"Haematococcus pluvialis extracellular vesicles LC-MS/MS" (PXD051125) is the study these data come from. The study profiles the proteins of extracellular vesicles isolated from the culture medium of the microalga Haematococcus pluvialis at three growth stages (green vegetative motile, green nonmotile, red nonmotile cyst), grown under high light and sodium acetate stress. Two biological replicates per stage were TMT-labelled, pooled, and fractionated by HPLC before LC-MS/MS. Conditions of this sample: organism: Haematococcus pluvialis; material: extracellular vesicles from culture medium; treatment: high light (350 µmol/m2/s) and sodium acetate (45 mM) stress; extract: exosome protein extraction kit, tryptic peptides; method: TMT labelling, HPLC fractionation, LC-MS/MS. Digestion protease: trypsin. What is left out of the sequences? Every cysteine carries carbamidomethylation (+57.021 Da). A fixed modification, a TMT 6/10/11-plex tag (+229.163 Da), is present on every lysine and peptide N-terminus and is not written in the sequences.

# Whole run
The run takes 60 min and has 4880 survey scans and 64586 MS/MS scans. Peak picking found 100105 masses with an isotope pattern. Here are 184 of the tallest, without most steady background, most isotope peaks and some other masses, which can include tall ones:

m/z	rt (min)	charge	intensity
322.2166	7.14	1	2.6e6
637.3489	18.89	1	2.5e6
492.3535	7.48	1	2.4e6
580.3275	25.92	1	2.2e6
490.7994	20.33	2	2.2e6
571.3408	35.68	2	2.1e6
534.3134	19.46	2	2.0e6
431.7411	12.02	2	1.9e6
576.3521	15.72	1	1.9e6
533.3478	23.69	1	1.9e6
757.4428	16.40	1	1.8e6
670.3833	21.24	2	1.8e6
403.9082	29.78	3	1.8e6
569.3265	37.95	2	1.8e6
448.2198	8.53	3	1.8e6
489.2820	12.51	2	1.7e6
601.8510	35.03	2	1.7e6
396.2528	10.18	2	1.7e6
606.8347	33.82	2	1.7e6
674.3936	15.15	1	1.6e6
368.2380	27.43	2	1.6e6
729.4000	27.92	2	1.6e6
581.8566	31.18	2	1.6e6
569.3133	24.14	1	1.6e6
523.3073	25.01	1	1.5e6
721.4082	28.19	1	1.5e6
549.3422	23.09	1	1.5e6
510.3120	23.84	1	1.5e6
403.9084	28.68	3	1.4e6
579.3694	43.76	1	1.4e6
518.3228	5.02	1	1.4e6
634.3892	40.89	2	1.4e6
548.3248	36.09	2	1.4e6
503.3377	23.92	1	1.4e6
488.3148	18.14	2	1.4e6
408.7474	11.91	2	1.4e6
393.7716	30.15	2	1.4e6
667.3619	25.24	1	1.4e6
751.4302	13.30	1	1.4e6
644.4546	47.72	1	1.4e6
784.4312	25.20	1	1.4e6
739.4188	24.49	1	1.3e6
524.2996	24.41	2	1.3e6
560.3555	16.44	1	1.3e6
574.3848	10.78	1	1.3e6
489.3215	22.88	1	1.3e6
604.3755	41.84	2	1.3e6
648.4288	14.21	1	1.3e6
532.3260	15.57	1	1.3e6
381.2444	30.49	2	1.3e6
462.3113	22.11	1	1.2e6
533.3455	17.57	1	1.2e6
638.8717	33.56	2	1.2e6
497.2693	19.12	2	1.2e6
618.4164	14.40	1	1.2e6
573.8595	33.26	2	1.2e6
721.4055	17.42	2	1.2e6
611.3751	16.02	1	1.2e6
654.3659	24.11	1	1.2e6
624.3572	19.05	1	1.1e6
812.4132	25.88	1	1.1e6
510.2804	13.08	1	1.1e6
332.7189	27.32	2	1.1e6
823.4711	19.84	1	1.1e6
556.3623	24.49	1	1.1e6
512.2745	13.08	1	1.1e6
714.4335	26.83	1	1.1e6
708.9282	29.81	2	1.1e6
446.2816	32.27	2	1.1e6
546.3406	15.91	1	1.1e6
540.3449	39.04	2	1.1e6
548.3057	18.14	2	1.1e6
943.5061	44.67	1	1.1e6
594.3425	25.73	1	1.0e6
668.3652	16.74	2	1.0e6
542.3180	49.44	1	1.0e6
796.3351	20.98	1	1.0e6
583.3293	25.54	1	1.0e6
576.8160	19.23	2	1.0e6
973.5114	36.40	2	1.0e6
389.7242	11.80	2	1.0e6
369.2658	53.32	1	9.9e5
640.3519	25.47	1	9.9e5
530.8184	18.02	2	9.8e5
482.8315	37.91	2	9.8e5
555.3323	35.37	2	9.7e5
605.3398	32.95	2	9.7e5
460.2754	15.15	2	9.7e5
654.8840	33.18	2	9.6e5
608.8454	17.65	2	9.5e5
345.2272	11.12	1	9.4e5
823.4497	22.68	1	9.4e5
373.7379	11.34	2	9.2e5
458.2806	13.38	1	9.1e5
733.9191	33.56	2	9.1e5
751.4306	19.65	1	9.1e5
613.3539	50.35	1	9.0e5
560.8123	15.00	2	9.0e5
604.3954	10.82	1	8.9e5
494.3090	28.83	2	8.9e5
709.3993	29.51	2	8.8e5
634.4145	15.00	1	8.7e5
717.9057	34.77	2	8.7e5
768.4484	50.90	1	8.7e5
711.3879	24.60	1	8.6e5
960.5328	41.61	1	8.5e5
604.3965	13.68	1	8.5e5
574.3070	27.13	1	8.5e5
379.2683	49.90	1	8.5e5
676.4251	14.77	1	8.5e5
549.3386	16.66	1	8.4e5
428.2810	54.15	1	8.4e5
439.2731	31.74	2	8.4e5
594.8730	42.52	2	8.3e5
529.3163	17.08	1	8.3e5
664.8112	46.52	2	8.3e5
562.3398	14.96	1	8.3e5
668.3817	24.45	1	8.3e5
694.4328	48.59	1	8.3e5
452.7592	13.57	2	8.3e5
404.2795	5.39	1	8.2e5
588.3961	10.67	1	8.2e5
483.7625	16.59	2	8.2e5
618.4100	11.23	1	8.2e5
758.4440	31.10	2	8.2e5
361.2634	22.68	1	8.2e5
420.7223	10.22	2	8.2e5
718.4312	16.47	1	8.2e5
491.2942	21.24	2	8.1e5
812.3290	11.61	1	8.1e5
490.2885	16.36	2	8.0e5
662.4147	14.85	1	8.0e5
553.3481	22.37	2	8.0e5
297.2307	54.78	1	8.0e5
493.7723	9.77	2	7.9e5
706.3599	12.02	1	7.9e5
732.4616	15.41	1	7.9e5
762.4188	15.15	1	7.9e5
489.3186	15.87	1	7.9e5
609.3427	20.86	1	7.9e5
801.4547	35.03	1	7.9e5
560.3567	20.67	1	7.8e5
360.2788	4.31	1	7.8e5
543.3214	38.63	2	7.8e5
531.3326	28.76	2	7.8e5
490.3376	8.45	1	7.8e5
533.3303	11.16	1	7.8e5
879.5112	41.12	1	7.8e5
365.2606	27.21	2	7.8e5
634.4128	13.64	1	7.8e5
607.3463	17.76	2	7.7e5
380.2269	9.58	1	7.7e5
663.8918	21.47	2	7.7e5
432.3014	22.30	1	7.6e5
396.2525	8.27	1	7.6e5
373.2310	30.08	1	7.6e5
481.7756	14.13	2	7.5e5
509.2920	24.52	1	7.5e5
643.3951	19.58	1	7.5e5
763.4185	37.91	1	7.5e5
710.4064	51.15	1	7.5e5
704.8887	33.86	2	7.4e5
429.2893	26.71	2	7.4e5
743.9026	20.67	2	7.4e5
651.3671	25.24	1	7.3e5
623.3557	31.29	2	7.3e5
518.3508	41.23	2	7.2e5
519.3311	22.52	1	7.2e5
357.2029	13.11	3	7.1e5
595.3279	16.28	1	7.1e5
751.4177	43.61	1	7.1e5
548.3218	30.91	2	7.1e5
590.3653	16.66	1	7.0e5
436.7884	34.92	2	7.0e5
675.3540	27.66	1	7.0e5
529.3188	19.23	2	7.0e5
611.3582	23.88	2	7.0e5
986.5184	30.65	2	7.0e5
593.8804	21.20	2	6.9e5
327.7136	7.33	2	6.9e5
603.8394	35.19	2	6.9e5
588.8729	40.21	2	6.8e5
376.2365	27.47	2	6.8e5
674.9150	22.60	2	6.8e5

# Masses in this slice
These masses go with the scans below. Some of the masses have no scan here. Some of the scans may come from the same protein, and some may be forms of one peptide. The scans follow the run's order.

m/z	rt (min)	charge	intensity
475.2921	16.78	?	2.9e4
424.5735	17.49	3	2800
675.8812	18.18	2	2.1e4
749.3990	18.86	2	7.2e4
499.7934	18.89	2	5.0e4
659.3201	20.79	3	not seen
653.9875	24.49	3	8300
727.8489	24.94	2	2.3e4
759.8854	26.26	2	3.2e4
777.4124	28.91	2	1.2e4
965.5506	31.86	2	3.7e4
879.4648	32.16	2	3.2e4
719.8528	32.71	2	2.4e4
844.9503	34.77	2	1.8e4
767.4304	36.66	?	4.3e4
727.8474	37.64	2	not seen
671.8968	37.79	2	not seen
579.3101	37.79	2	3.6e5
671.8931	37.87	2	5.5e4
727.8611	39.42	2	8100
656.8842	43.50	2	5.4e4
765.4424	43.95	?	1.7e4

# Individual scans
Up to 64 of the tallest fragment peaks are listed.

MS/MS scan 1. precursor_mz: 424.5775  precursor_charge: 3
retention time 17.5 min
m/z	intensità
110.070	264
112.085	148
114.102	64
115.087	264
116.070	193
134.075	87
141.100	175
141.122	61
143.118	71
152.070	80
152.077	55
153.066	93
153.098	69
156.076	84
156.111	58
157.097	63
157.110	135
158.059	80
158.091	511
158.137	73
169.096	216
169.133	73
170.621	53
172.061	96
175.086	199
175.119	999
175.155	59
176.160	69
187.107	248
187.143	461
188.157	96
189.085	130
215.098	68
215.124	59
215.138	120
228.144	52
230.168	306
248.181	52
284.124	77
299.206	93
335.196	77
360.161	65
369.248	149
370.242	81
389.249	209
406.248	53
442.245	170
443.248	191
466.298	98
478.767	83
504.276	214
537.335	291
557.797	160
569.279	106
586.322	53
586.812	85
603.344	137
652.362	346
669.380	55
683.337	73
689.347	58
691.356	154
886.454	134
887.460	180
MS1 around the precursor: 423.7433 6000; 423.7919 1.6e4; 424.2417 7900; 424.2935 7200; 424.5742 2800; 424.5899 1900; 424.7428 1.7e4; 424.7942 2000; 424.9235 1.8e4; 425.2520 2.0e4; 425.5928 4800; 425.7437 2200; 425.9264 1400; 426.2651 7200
Ions assigned:
  175.119 y1
  389.249 y3
  504.276 y4
  603.344 y5
  886.454 y8
  669.380 b4
  335.196 b4++
  442.245 b6++
  157.110 y1-H2O
  158.091 y1-NH3
  586.322 y5-NH3
  466.298 b2-NH3
  537.335 b3-NH3
  652.362 b4-NH3
  284.124 internal PAD
  112.085 immonium R-NH3
  230.168 intact tag
Leading candidate: RPADVDTLR (very high)

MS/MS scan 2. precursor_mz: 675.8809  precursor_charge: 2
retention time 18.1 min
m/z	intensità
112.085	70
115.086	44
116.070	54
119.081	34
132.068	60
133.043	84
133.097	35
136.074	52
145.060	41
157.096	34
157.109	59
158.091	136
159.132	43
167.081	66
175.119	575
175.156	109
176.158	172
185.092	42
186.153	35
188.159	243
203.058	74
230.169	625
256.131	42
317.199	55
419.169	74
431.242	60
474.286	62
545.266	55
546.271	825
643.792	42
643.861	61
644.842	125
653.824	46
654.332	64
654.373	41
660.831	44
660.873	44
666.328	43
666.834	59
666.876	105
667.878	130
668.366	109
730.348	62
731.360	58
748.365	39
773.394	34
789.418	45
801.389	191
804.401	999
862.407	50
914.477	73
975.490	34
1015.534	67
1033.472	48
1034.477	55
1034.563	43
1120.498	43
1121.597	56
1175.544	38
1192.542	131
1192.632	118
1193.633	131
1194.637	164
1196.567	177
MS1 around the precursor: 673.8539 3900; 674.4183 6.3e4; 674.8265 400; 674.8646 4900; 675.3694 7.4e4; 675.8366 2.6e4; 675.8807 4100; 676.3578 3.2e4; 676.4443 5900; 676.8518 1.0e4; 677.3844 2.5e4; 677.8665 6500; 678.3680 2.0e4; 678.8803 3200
Ions assigned:
  1034.563 y8
  317.199 b1
  748.365 b6
  862.407 b7
  975.490 b8
  730.348 b6-H2O
  666.876 precursor-H2O++
  230.169 intact tag
Leading candidate: SGSTGENLK (low)

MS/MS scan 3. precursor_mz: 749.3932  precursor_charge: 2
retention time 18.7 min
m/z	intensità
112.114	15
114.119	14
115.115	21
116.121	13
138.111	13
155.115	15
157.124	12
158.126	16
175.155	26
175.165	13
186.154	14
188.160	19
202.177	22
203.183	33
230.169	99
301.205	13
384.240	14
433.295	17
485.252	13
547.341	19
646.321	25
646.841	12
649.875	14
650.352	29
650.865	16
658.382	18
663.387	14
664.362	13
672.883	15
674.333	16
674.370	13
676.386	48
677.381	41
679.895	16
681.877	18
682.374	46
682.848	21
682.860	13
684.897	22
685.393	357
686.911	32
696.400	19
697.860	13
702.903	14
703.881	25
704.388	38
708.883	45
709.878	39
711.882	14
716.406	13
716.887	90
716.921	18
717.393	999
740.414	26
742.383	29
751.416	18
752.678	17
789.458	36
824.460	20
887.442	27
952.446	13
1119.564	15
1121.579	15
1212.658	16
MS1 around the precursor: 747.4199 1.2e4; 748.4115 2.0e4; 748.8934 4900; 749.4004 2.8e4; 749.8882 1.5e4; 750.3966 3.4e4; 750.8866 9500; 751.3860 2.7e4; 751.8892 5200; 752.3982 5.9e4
Ions assigned:
  433.295 y2
  547.341 y4
  676.386 y5
  789.458 y6
  1121.579 y9
  658.382 y5-H2O
  384.240 b2-CH4SO
  887.442 b6-CH4SO
  717.393 precursor-CH4SO++
  230.169 intact tag
Leading candidate: M[Oxidation]ANM[Oxidation]LEGGGK (high)

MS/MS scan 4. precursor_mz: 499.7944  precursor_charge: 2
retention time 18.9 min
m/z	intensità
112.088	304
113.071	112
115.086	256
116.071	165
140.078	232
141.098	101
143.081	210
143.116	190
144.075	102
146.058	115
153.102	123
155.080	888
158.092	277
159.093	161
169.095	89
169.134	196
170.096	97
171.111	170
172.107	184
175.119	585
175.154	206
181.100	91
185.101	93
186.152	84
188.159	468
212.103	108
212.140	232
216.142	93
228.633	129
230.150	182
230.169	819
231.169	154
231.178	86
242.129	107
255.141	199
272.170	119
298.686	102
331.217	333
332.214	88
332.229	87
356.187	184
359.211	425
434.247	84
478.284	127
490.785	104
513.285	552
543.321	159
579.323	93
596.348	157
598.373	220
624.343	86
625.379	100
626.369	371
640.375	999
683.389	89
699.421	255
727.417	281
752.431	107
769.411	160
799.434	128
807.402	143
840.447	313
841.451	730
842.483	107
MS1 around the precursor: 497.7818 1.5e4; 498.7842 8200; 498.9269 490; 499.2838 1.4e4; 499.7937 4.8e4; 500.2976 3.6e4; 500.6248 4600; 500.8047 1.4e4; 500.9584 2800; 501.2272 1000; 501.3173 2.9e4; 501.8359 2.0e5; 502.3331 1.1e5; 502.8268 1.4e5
Ions assigned:
  175.119 y1
  272.170 y2
  543.321 y5
  640.375 y6
  359.211 b1
  513.285 b3
  626.369 b4
  727.417 b5
  158.092 y1-NH3
  255.141 y2-NH3
  356.187 y3-NH3
  331.217 a1
  598.373 a4
  699.421 a5
  490.785 precursor-H2O++
  230.169 intact tag
Leading candidate: EPGLTPR (very high)

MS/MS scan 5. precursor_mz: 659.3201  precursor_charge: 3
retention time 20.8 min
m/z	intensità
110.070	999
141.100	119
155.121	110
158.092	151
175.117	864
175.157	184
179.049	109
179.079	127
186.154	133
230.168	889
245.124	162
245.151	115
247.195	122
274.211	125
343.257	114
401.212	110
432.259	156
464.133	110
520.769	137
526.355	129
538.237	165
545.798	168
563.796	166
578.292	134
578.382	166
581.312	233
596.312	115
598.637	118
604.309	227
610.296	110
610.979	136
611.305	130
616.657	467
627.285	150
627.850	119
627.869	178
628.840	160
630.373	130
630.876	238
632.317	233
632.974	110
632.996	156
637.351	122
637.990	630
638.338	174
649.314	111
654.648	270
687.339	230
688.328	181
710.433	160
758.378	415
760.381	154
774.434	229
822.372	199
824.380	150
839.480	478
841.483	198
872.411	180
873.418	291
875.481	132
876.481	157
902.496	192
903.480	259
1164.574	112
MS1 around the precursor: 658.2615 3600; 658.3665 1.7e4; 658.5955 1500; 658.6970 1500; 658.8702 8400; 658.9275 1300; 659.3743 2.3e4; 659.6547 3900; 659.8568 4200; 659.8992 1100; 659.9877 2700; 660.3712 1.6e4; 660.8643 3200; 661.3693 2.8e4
Ions assigned:
  175.117 y1
  432.259 y4
  604.309 y6
  822.372 y8
  343.257 b1
  774.434 b6
  903.480 b7
  520.769 b8++
  158.092 y1-NH3
  245.124 y2-NH3
  687.339 y7-CH4SO
  758.378 y8-CH4SO
  710.433 b6-CH4SO
  839.480 b7-CH4SO
  875.481 a7
  637.990 precursor-CH4SO+++
  110.070 immonium H
  230.168 intact tag
Leading candidate: IM[Oxidation]VAGGEHNAM[Oxidation]GDGISR (very high)

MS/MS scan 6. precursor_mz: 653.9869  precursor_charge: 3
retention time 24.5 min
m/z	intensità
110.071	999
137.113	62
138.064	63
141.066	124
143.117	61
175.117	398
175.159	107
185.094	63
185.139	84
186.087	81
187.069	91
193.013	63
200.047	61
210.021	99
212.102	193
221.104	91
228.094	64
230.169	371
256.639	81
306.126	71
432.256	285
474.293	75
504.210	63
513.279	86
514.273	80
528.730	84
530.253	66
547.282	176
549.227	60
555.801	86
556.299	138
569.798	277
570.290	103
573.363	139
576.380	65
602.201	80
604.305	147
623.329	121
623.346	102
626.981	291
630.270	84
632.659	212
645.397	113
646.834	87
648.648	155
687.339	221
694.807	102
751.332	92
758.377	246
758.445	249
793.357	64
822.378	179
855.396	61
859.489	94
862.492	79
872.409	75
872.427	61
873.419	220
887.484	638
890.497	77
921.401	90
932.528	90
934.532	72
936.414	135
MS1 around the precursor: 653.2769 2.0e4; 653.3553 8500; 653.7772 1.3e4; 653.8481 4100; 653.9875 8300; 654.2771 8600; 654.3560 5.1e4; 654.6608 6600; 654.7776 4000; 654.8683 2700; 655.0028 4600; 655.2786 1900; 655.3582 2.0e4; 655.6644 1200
Compared with scan 5, the neutral mass is about 16.00 Da lighter. Recurring here: scan 5's y1, y4, y6 and y8. Shifted by that mass: that scan's b6 to 758.445, b7 to 887.484.
Ions assigned:
  175.117 y1
  432.256 y4
  547.282 y5
  604.305 y6
  751.332 y7
  822.378 y8
  936.414 y9
  630.270 y12++
  474.293 b2
  573.363 b3
  758.445 b6
  887.484 b7
  569.798 b9++
  793.357 b14++
  530.253 y5-NH3
  687.339 y7-CH4SO
  758.377 y8-CH4SO
  528.730 y10-NH3++
  859.489 a7
  632.659 precursor-CH4SO+++
  186.087 internal NA
  187.069 internal GE
  110.071 immonium H
  230.169 intact tag
Leading candidate: IMVAGGEHNAM[Oxidation]GDGISR (very high)

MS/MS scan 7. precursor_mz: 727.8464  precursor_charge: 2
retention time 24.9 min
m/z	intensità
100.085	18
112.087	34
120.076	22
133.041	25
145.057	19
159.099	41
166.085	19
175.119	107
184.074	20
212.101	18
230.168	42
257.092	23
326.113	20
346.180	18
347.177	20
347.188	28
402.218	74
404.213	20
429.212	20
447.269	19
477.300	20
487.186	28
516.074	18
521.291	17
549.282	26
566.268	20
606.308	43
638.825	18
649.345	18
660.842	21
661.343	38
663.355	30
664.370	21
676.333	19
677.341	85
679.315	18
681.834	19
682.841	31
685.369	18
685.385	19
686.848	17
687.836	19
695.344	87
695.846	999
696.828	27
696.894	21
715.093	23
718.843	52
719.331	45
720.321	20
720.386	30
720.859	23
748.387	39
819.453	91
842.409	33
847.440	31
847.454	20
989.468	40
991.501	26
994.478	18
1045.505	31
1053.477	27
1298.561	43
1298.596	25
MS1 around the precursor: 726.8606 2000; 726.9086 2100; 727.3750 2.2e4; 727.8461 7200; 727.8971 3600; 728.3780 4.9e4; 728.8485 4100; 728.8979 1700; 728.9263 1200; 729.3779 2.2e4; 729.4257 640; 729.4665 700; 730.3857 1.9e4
Ions assigned:
  175.119 y1
  346.180 y3
  1053.477 y10
  402.218 b2
  549.282 b3
  606.308 b4
  677.341 b5
  748.387 b6
  847.454 b7
  994.478 b8
  842.409 y9-CH4SO
  521.291 a3
  649.345 a5
  720.386 a6
  819.453 a7
  695.846 precursor-CH4SO++
  718.843 precursor-H2O++
  719.331 precursor-NH3++
  112.087 immonium R-NH3
  230.168 intact tag
Leading candidate: GDFGAAVM[Oxidation]DGNR (very high)

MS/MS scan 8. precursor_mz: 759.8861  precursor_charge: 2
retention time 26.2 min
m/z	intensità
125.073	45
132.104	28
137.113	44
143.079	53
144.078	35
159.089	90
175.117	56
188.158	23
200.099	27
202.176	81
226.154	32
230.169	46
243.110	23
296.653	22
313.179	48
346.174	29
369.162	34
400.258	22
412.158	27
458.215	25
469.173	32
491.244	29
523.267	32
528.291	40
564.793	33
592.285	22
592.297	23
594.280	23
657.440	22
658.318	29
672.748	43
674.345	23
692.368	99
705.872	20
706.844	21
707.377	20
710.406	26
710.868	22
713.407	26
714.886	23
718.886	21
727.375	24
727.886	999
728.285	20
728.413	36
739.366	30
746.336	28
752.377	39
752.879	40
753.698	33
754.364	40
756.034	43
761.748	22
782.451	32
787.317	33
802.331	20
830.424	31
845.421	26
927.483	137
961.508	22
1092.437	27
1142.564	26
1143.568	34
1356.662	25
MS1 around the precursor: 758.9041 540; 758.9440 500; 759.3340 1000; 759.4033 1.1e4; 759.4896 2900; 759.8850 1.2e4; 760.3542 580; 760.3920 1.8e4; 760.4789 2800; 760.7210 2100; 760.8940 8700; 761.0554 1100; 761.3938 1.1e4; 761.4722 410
Ions assigned:
  175.117 y1
  674.345 y6
  830.424 y8
  927.483 y9
  1142.564 y11
  491.244 b2
  592.297 b3
  458.215 y3-NH3
  727.886 precursor-CH4SO++
  159.089 immonium W
  230.169 intact tag
  1143.568 y11 M+1
Leading candidate: M[Oxidation]NTPGVAAGNWR (high)

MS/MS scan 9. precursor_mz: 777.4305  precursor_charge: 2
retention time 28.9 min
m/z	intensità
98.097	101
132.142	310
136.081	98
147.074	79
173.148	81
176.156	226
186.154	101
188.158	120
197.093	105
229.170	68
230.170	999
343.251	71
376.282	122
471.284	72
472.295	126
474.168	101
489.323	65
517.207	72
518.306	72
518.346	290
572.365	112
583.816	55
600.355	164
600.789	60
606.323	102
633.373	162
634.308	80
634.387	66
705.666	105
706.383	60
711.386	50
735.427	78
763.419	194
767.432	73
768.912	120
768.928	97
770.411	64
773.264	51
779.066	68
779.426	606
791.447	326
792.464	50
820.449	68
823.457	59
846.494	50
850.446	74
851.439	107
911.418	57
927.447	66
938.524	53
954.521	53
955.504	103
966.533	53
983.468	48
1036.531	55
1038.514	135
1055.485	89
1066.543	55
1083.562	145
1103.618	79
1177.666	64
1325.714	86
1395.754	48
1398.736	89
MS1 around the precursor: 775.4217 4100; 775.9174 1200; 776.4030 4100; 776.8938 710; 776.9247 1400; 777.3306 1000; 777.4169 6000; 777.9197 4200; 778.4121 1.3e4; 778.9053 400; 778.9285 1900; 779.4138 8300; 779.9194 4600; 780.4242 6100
Ions assigned:
  376.282 y1
  518.346 y3
  633.373 y4
  791.447 y6
  954.521 y7
  343.251 b1
  472.295 b2
  600.355 b3
  763.419 b4
  850.446 b5
  1036.531 b7
  572.365 a3
  735.427 a4
  768.912 precursor-NH3++
  230.170 intact tag
Leading candidate: IEQYSADAAK (very high)

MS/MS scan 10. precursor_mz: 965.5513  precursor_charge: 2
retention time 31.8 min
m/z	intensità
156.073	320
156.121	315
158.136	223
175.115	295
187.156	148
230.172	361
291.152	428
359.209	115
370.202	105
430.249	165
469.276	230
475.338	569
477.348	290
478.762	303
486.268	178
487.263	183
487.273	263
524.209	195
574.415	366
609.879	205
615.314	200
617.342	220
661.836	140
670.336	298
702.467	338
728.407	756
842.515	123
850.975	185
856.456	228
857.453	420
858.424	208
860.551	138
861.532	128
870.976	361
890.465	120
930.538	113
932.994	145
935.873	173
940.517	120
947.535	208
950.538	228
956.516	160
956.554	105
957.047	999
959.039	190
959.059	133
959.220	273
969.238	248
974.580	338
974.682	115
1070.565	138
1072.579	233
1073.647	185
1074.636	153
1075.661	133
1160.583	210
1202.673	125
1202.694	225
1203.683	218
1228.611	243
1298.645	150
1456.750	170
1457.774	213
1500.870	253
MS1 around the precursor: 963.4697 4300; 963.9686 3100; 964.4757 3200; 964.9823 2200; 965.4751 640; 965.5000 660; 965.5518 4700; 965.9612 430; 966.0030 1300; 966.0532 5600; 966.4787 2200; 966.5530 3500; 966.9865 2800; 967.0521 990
Ions assigned:
  475.338 y2
  574.415 y3
  702.467 y4
  860.551 y6
  974.580 y7
  1073.647 y8
  1202.694 y9
  1500.870 y12
  359.209 b1
  430.249 b2
  487.273 b3
  728.407 b5
  857.453 b6
  956.516 b7
  1070.565 b8
  842.515 y6-H2O
  956.554 precursor-H2O++
  957.047 precursor-NH3++
Leading candidate: EAGQLEVNSAQVVK (very high)

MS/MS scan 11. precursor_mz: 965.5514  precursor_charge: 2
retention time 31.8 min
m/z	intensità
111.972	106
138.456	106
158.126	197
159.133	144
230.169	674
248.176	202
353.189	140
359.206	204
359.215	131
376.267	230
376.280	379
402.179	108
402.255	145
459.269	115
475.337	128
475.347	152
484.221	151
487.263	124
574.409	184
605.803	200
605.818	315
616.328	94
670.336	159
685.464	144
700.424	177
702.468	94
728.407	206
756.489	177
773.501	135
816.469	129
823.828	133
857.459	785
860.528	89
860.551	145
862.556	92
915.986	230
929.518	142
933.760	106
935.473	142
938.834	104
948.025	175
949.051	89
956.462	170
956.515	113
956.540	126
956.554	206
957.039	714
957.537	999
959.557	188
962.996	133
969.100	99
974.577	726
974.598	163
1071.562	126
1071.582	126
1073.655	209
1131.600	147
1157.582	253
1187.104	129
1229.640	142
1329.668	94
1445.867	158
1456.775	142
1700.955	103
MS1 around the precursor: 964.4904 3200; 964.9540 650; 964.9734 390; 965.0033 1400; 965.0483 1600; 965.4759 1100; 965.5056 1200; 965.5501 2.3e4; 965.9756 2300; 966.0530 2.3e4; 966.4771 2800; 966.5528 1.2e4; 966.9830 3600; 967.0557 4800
Same precursor as scan 10 and at about the same time. Recurring here: scan 10's b6, b7, y2, y3, y4, y6, y7 and y8.
Ions assigned:
  376.280 y1
  475.347 y2
  574.409 y3
  702.468 y4
  773.501 y5
  860.551 y6
  974.577 y7
  1073.655 y8
  359.215 b1
  487.263 b3
  728.407 b5
  857.459 b6
  956.515 b7
  1157.582 b9
  756.489 y5-NH3
  957.537 y7-NH3
  402.255 a2
  459.269 a3
  956.554 precursor-H2O++
  957.039 precursor-NH3++
  230.169 intact tag
Leading candidate: EAGQLEVNSAQVVK (very high)

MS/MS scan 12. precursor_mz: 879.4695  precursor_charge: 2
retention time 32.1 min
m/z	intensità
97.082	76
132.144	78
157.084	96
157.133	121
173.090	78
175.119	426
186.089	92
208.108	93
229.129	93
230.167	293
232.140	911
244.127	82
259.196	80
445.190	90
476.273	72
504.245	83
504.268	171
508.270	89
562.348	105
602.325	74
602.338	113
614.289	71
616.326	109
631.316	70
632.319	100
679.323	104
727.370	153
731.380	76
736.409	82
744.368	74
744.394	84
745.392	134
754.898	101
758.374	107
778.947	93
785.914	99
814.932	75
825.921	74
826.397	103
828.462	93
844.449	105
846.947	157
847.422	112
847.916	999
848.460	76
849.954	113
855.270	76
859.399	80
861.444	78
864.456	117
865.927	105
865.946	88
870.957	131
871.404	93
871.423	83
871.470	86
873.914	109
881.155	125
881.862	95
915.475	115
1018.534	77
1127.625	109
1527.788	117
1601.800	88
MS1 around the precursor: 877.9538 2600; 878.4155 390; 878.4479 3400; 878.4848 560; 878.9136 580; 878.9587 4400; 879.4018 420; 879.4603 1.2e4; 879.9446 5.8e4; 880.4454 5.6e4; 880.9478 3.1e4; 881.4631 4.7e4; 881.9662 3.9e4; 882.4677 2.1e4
Ions assigned:
  175.119 y1
  232.140 y2
  631.316 y7
  744.394 y8
  602.338 b4
  915.475 b7
  1127.625 b9
  614.289 y7-NH3
  727.370 y8-NH3
  259.196 a1
  870.957 precursor-NH3++
Leading candidate: GSEVQGQVLGLGGDGR (moderate)

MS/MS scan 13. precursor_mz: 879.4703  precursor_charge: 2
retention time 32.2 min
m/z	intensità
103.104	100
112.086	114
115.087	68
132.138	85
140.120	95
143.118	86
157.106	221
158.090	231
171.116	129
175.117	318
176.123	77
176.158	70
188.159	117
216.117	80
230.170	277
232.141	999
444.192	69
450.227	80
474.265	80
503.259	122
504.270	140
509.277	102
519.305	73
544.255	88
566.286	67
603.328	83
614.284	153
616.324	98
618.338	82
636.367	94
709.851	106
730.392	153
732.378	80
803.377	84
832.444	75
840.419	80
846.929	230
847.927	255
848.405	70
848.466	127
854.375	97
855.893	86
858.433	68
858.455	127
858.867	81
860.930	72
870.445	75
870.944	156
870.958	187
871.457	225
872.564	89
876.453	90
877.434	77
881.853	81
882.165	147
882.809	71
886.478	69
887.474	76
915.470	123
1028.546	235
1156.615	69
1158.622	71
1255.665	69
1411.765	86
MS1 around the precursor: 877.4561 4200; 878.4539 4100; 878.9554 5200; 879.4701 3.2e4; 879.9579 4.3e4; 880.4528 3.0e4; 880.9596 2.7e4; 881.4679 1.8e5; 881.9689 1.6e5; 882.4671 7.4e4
Ions assigned:
  175.117 y1
  232.141 y2
  1028.546 y11
  1156.615 y12
  1255.665 y13
  503.259 b3
  730.392 b5
  915.470 b7
  1411.765 b13
  158.090 y1-NH3
  444.192 y5-NH3
  614.284 y7-NH3
  887.474 a7
  870.958 precursor-NH3++
  112.086 immonium R-NH3
  230.170 intact tag
  176.123 y1 M+1
  871.457 precursor-NH3++ M+1
Leading candidate: GSEVQGQVLGLGGDGR (high)

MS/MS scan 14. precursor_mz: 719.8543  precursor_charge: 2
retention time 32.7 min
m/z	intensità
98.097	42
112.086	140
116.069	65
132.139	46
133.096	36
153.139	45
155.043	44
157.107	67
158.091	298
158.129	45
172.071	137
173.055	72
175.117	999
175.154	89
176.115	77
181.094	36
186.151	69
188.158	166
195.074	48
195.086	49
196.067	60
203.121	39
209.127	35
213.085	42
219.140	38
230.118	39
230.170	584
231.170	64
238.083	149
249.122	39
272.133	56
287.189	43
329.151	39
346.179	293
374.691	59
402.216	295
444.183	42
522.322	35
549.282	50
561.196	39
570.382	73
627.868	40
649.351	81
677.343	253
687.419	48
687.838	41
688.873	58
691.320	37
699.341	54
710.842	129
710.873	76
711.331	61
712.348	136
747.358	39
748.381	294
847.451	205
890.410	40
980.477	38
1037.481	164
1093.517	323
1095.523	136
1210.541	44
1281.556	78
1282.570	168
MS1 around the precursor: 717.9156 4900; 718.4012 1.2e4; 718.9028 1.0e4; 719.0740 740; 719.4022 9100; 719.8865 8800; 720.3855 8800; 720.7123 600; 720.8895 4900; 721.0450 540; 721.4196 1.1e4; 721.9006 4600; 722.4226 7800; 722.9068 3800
Relative to scan 7, this peptide measures about 15.98 Da lighter. Recurring here: scan 7's b2, b3, b5, b6, b7, y1 and y3. Moved by the same mass: that scan's y10 to 1037.481.
Ions assigned:
  175.117 y1
  346.179 y3
  691.320 y6
  890.410 y9
  1037.481 y10
  287.189 b1
  402.216 b2
  549.282 b3
  677.343 b5
  748.381 b6
  847.451 b7
  1093.517 b9
  157.107 y1-H2O
  158.091 y1-NH3
  272.133 y2-NH3
  329.151 y3-NH3
  444.183 y4-NH3
  649.351 a5
  710.842 precursor-H2O++
  711.331 precursor-NH3++
  172.071 internal GN
  173.055 internal DG
  112.086 immonium R-NH3
  230.170 intact tag
Leading candidate: GDFGAAVMDGNR (very high)

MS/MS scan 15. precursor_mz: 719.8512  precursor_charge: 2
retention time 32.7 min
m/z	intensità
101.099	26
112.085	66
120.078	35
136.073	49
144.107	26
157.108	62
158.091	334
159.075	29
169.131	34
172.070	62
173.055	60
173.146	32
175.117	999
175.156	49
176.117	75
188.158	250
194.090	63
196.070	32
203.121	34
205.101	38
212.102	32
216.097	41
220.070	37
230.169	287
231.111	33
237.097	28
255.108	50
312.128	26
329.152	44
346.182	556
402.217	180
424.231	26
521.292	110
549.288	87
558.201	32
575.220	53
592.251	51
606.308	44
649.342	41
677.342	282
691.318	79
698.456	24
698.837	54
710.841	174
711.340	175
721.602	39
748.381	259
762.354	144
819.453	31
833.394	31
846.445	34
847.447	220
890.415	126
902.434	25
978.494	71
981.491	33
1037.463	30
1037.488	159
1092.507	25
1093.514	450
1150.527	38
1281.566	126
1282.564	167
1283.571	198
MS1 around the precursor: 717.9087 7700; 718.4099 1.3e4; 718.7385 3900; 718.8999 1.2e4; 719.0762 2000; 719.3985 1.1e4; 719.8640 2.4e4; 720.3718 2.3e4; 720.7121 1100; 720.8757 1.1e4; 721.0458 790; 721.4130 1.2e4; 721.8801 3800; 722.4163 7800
Same precursor as scan 14 and at about the same time. The peaks in common include scan 14's b6, b7, b9, y1, y3, y6, y9 and y10.
Ions assigned:
  175.117 y1
  346.182 y3
  592.251 y5
  691.318 y6
  762.354 y7
  833.394 y8
  890.415 y9
  1037.488 y10
  402.217 b2
  549.288 b3
  606.308 b4
  677.342 b5
  748.381 b6
  847.447 b7
  978.494 b8
  1093.514 b9
  1150.527 b10
  157.108 y1-H2O
  158.091 y1-NH3
  329.152 y3-NH3
  575.220 y5-NH3
  521.292 a3
  819.453 a7
  710.841 precursor-H2O++
  711.340 precursor-NH3++
  172.070 internal GN
  173.055 internal DG
  230.169 intact tag
Leading candidate: GDFGAAVMDGNR (very high)

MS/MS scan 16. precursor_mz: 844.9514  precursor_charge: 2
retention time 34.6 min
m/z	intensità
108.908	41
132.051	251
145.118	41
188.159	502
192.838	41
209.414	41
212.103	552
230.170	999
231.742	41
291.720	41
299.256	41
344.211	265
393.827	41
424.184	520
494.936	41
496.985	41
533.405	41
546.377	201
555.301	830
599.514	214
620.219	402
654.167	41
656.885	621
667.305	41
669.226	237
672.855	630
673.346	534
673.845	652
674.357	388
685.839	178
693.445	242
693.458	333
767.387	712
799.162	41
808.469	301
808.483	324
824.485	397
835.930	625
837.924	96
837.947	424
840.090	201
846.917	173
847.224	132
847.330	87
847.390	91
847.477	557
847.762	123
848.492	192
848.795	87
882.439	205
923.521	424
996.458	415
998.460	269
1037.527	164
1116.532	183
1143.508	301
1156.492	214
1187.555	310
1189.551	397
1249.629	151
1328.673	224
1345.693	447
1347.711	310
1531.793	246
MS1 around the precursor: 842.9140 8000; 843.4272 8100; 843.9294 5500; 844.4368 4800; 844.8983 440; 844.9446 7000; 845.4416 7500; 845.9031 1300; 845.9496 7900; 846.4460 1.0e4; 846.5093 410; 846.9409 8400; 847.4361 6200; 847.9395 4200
Ions assigned:
  546.377 y3
  693.445 y4
  808.483 y5
  1037.527 y7
  1345.693 y11
  673.346 y11++
  344.211 b1
  555.301 b4
  767.387 b6
  996.458 b8
  1143.508 b9
  1328.673 y11-NH3
  835.930 precursor-H2O++
  212.103 internal PGG
  230.170 intact tag
  673.845 y11++ M+1
Leading candidate: NPGGPDNDFGIK (very high)

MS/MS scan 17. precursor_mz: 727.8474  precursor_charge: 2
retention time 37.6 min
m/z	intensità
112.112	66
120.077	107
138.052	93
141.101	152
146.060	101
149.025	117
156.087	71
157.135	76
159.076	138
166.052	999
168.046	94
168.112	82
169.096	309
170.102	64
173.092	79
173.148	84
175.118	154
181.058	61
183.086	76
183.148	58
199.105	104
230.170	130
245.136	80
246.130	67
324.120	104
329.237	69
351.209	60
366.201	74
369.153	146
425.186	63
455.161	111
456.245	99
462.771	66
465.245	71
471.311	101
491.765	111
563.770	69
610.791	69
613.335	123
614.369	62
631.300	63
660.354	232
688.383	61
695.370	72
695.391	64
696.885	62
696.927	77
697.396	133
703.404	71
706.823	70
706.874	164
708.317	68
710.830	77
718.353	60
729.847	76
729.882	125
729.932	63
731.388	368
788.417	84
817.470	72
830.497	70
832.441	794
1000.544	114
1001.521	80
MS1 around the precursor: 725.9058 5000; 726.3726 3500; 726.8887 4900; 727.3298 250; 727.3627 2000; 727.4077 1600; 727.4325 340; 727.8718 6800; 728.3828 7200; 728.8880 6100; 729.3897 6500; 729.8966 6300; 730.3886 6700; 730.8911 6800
Ions assigned:
  166.052 y1
  324.120 y3
  455.161 y4
  660.354 b4
  731.388 b5
  832.441 b6
  1000.544 b8
  173.092 y2-CH4SO
  230.170 intact tag
Leading candidate: DAIMATPAMSAM[Oxidation] (very high)

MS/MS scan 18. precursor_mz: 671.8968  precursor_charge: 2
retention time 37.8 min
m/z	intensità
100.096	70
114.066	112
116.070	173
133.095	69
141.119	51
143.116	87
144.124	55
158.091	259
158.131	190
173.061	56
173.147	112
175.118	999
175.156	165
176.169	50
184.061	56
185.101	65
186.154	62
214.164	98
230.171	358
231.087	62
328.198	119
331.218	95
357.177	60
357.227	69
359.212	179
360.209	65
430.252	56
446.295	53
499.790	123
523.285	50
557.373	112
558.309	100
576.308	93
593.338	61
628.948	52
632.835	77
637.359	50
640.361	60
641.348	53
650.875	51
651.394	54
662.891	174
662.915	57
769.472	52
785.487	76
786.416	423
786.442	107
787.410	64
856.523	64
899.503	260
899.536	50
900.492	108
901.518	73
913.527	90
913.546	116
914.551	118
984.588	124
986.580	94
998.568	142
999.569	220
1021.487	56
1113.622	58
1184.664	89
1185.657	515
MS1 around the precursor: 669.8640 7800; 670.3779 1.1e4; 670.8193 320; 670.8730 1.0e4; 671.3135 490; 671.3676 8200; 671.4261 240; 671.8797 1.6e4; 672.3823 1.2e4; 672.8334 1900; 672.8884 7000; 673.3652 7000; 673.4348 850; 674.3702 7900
Ions assigned:
  175.118 y1
  557.373 y5
  785.487 y7
  856.523 y8
  913.546 y9
  984.588 y10
  359.212 b1
  430.252 b2
  558.309 b4
  786.416 b6
  899.503 b7
  998.568 b8
  158.091 y1-NH3
  328.198 y3-NH3
  331.218 a1
  662.891 precursor-H2O++
  357.177 internal GADL
  230.171 intact tag
  914.551 y9 M+1
Leading candidate: EAGADLLVVAR (very high)

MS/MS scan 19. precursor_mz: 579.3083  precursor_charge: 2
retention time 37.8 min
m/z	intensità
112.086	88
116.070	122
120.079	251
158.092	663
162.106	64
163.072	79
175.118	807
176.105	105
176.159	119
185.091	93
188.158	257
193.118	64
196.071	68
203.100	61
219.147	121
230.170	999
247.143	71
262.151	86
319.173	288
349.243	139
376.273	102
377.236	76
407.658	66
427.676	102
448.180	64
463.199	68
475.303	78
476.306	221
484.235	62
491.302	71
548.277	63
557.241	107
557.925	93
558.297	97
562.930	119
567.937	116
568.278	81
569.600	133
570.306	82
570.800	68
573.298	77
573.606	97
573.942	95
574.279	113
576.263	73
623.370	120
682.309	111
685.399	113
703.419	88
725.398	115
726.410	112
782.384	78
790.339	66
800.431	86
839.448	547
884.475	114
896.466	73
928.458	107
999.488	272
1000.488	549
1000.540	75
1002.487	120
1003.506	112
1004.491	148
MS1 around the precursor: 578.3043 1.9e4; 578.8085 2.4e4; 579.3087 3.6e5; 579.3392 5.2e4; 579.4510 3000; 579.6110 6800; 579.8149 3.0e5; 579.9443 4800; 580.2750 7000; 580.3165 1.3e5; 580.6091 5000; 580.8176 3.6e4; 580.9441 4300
Ions assigned:
  175.118 y1
  262.151 y2
  319.173 y3
  682.309 y6
  377.236 b1
  476.306 b2
  623.370 b3
  839.448 b5
  896.466 b6
  158.092 y1-NH3
  349.243 a1
  570.306 precursor-H2O++
  570.800 precursor-NH3++
  112.086 immonium R-NH3
  120.079 immonium F
  230.170 intact tag
Leading candidate: FVFTDGSR (very high)

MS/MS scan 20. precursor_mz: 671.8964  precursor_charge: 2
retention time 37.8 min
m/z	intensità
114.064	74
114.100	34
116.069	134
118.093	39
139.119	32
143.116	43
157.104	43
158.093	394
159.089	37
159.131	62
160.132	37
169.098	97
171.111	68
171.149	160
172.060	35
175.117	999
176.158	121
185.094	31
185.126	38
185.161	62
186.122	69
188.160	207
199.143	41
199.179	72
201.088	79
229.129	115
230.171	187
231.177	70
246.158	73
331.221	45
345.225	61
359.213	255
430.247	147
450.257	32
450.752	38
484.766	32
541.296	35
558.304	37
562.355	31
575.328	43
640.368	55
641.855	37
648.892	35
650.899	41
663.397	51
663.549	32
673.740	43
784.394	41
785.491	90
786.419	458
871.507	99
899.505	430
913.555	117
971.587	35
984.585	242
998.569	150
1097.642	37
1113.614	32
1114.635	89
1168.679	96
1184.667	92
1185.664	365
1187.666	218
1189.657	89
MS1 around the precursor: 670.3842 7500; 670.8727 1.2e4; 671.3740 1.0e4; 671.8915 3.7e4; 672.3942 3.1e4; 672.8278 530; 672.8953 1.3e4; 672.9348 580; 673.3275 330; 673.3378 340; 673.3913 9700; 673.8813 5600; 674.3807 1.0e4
The same precursor as scan 18 and at about the same time. Recurring here: scan 18's b4, b6, b7, b8, y1, y7, y9 and y10.
Ions assigned:
  175.117 y1
  246.158 y2
  345.225 y3
  785.491 y7
  913.555 y9
  984.585 y10
  359.213 b1
  430.247 b2
  558.304 b4
  786.419 b6
  899.505 b7
  998.569 b8
  1097.642 b9
  1168.679 b10
  158.093 y1-NH3
  229.129 y2-NH3
  331.221 a1
  871.507 a7
  663.397 precursor-NH3++
  143.116 internal VA-CO
  171.111 internal VA
  171.149 internal VV-CO
  199.143 internal VV
  230.171 intact tag
Leading candidate: EAGADLLVVAR (very high)

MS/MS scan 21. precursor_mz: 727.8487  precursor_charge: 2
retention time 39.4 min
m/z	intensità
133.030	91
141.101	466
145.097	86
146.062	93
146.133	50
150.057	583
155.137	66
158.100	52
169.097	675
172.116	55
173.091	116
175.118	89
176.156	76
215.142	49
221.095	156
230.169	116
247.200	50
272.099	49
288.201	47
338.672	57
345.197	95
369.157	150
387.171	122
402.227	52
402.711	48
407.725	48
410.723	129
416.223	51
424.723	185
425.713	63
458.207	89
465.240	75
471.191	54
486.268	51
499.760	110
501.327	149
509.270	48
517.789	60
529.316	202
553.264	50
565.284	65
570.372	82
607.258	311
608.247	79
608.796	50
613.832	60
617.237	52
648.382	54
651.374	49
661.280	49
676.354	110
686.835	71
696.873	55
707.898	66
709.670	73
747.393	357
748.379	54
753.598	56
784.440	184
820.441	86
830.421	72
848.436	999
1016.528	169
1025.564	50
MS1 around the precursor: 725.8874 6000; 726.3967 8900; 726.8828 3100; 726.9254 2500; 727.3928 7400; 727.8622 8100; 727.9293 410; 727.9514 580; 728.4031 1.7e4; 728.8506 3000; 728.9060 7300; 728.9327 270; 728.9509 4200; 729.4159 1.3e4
Ions assigned:
  150.057 y1
  221.095 y2
  607.258 y6
  345.197 b1
  529.316 b3
  676.354 b4
  747.393 b5
  848.436 b6
  1016.528 b8
  784.440 b6-CH4SO
  830.421 b6-H2O
  501.327 a3
  820.441 a6
  387.171 internal PAMS
  458.207 internal PAMSA
  230.169 intact tag
Leading candidate: DAIM[Oxidation]ATPAMSAM (very high)

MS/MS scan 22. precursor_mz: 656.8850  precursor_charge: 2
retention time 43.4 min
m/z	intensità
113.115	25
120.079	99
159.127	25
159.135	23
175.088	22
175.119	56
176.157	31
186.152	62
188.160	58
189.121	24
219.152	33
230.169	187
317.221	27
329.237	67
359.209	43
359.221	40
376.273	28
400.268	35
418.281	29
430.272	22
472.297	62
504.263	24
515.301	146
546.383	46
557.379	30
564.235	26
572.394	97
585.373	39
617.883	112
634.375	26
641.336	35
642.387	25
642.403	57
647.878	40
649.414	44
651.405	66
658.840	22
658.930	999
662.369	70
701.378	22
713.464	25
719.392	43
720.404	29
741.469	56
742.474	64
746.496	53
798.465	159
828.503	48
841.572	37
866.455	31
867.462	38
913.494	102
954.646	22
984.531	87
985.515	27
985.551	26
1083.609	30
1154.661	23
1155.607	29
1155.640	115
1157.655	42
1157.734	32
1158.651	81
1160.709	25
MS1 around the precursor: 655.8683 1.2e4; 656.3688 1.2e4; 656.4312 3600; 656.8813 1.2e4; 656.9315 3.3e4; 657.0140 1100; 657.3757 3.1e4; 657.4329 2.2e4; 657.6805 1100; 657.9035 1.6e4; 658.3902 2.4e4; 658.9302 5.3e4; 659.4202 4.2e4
Ions assigned:
  376.273 y1
  651.405 y4
  798.465 y5
  913.494 y6
  400.268 b2
  515.301 b3
  662.369 b4
  719.392 b5
  866.455 b6
  634.375 y4-NH3
  701.378 b5-H2O
  647.878 precursor-H2O++
  120.079 immonium F
  230.169 intact tag
Leading candidate: LGDFGFAK (very high)

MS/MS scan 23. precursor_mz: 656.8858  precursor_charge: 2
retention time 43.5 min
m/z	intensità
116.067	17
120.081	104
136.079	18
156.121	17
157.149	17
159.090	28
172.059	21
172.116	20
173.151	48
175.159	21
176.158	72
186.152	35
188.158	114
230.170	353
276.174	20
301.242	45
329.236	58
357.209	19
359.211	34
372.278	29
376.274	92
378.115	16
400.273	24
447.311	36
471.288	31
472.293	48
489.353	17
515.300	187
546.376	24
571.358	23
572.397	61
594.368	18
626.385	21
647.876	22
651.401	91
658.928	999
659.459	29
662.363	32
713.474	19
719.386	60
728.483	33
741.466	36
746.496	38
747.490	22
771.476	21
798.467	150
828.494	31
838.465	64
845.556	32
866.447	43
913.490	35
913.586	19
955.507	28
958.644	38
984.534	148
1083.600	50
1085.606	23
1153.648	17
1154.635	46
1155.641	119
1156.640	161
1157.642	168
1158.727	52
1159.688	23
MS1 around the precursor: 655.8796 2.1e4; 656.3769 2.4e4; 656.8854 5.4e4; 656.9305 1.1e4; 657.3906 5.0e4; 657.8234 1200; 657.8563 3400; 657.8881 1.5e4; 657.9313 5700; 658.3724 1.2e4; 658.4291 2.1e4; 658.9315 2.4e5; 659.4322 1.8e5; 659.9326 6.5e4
Same precursor as scan 22 and at about the same time. Shared peaks include scan 22's b3, b4, b5, b6, y1, y4, y5 and y6.
Ions assigned:
  376.274 y1
  447.311 y2
  651.401 y4
  798.467 y5
  913.490 y6
  400.273 b2
  515.300 b3
  662.363 b4
  719.386 b5
  866.447 b6
  372.278 a2
  838.465 a6
  647.876 precursor-H2O++
  120.081 immonium F
  230.170 intact tag
Leading candidate: LGDFGFAK (very high)

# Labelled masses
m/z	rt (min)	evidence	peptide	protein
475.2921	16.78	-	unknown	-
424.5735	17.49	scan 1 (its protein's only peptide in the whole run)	RPADVDTLR	Oxidoreductase (A0A6A0ABA1) (rests on one peptide)
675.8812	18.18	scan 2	SGSTGENLK (only a guess)	Kinesin motor domain-containing protein (A0A6A0ACI9), if the peptide is right
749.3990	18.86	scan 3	M[Oxidation]ANM[Oxidation]LEGGGK	Isocitrate lyase (A0A699YG31)
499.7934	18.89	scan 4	EPGLTPR	Kinesin motor domain-containing protein (A0A6A0ACI9)
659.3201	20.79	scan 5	IM[Oxidation]VAGGEHNAM[Oxidation]GDGISR	Uncharacterized protein (A0A699ZSM4)
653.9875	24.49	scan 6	IMVAGGEHNAM[Oxidation]GDGISR	Uncharacterized protein (A0A699ZSM4)
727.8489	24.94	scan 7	GDFGAAVM[Oxidation]DGNR	Uncharacterized protein (A0A699ZSM4)
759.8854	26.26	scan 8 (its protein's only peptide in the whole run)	M[Oxidation]NTPGVAAGNWR	4-alpha-glucanotransferase (A0A699ZR42) (rests on one peptide)
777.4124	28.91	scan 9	IEQYSADAAK	phosphoglucomutase (alpha-D-glucose-1,6-bisphosphate-dependent) (A0A699ZBQ4)
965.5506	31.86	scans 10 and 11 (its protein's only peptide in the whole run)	EAGQLEVNSAQVVK	GHMP_kinases_C domain-containing protein (A0A6A0AAE8) (rests on one peptide)
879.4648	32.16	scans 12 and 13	GSEVQGQVLGLGGDGR	phosphoglucomutase (alpha-D-glucose-1,6-bisphosphate-dependent) (A0A699ZBQ4)
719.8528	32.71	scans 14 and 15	GDFGAAVMDGNR	Uncharacterized protein (A0A699ZSM4)
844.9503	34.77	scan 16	NPGGPDNDFGIK	phosphoglucomutase (alpha-D-glucose-1,6-bisphosphate-dependent) (A0A699ZBQ4)
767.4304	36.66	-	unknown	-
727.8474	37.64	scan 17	DAIMATPAMSAM[Oxidation]	phosphoglucomutase (alpha-D-glucose-1,6-bisphosphate-dependent) (A0A699ZBQ4)
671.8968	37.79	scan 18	EAGADLLVVAR	Isocitrate lyase (A0A699YG31)
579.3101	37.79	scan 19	FVFTDGSR	phosphoglucomutase (alpha-D-glucose-1,6-bisphosphate-dependent) (A0A699ZBQ4)
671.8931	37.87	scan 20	EAGADLLVVAR	Isocitrate lyase (A0A699YG31)
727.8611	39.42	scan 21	DAIM[Oxidation]ATPAMSAM	phosphoglucomutase (alpha-D-glucose-1,6-bisphosphate-dependent) (A0A699ZBQ4)
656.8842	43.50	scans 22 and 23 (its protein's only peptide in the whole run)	LGDFGFAK	Protein kinase domain-containing protein (A0A699ZLJ6) (rests on one peptide)
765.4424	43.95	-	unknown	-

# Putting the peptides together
- Scans 3, 18 and 20: 2 peptides of Isocitrate lyase (HaLaN_03156, A0A699YG31, Haematococcus lacustris). These scans cover residues 162-172 and 226-235 of its 249 residues.
- Scans 5, 6, 7, 14 and 15: 2 peptides of Uncharacterized protein (HaLaN_23662, A0A699ZSM4, Haematococcus lacustris). These scans cover residues 313-341 of its 427 residues.
- Scans 9, 13, 16, 17, 19 and 21: 5 peptides of phosphoglucomutase (alpha-D-glucose-1,6-bisphosphate-dependent) (HaLaN_08667, A0A699ZBQ4, Haematococcus lacustris). These scans cover residues 11-26, 53-64, 81-92, 463-470 and 489-498 of its 533 residues. Scan 12 may belong here too.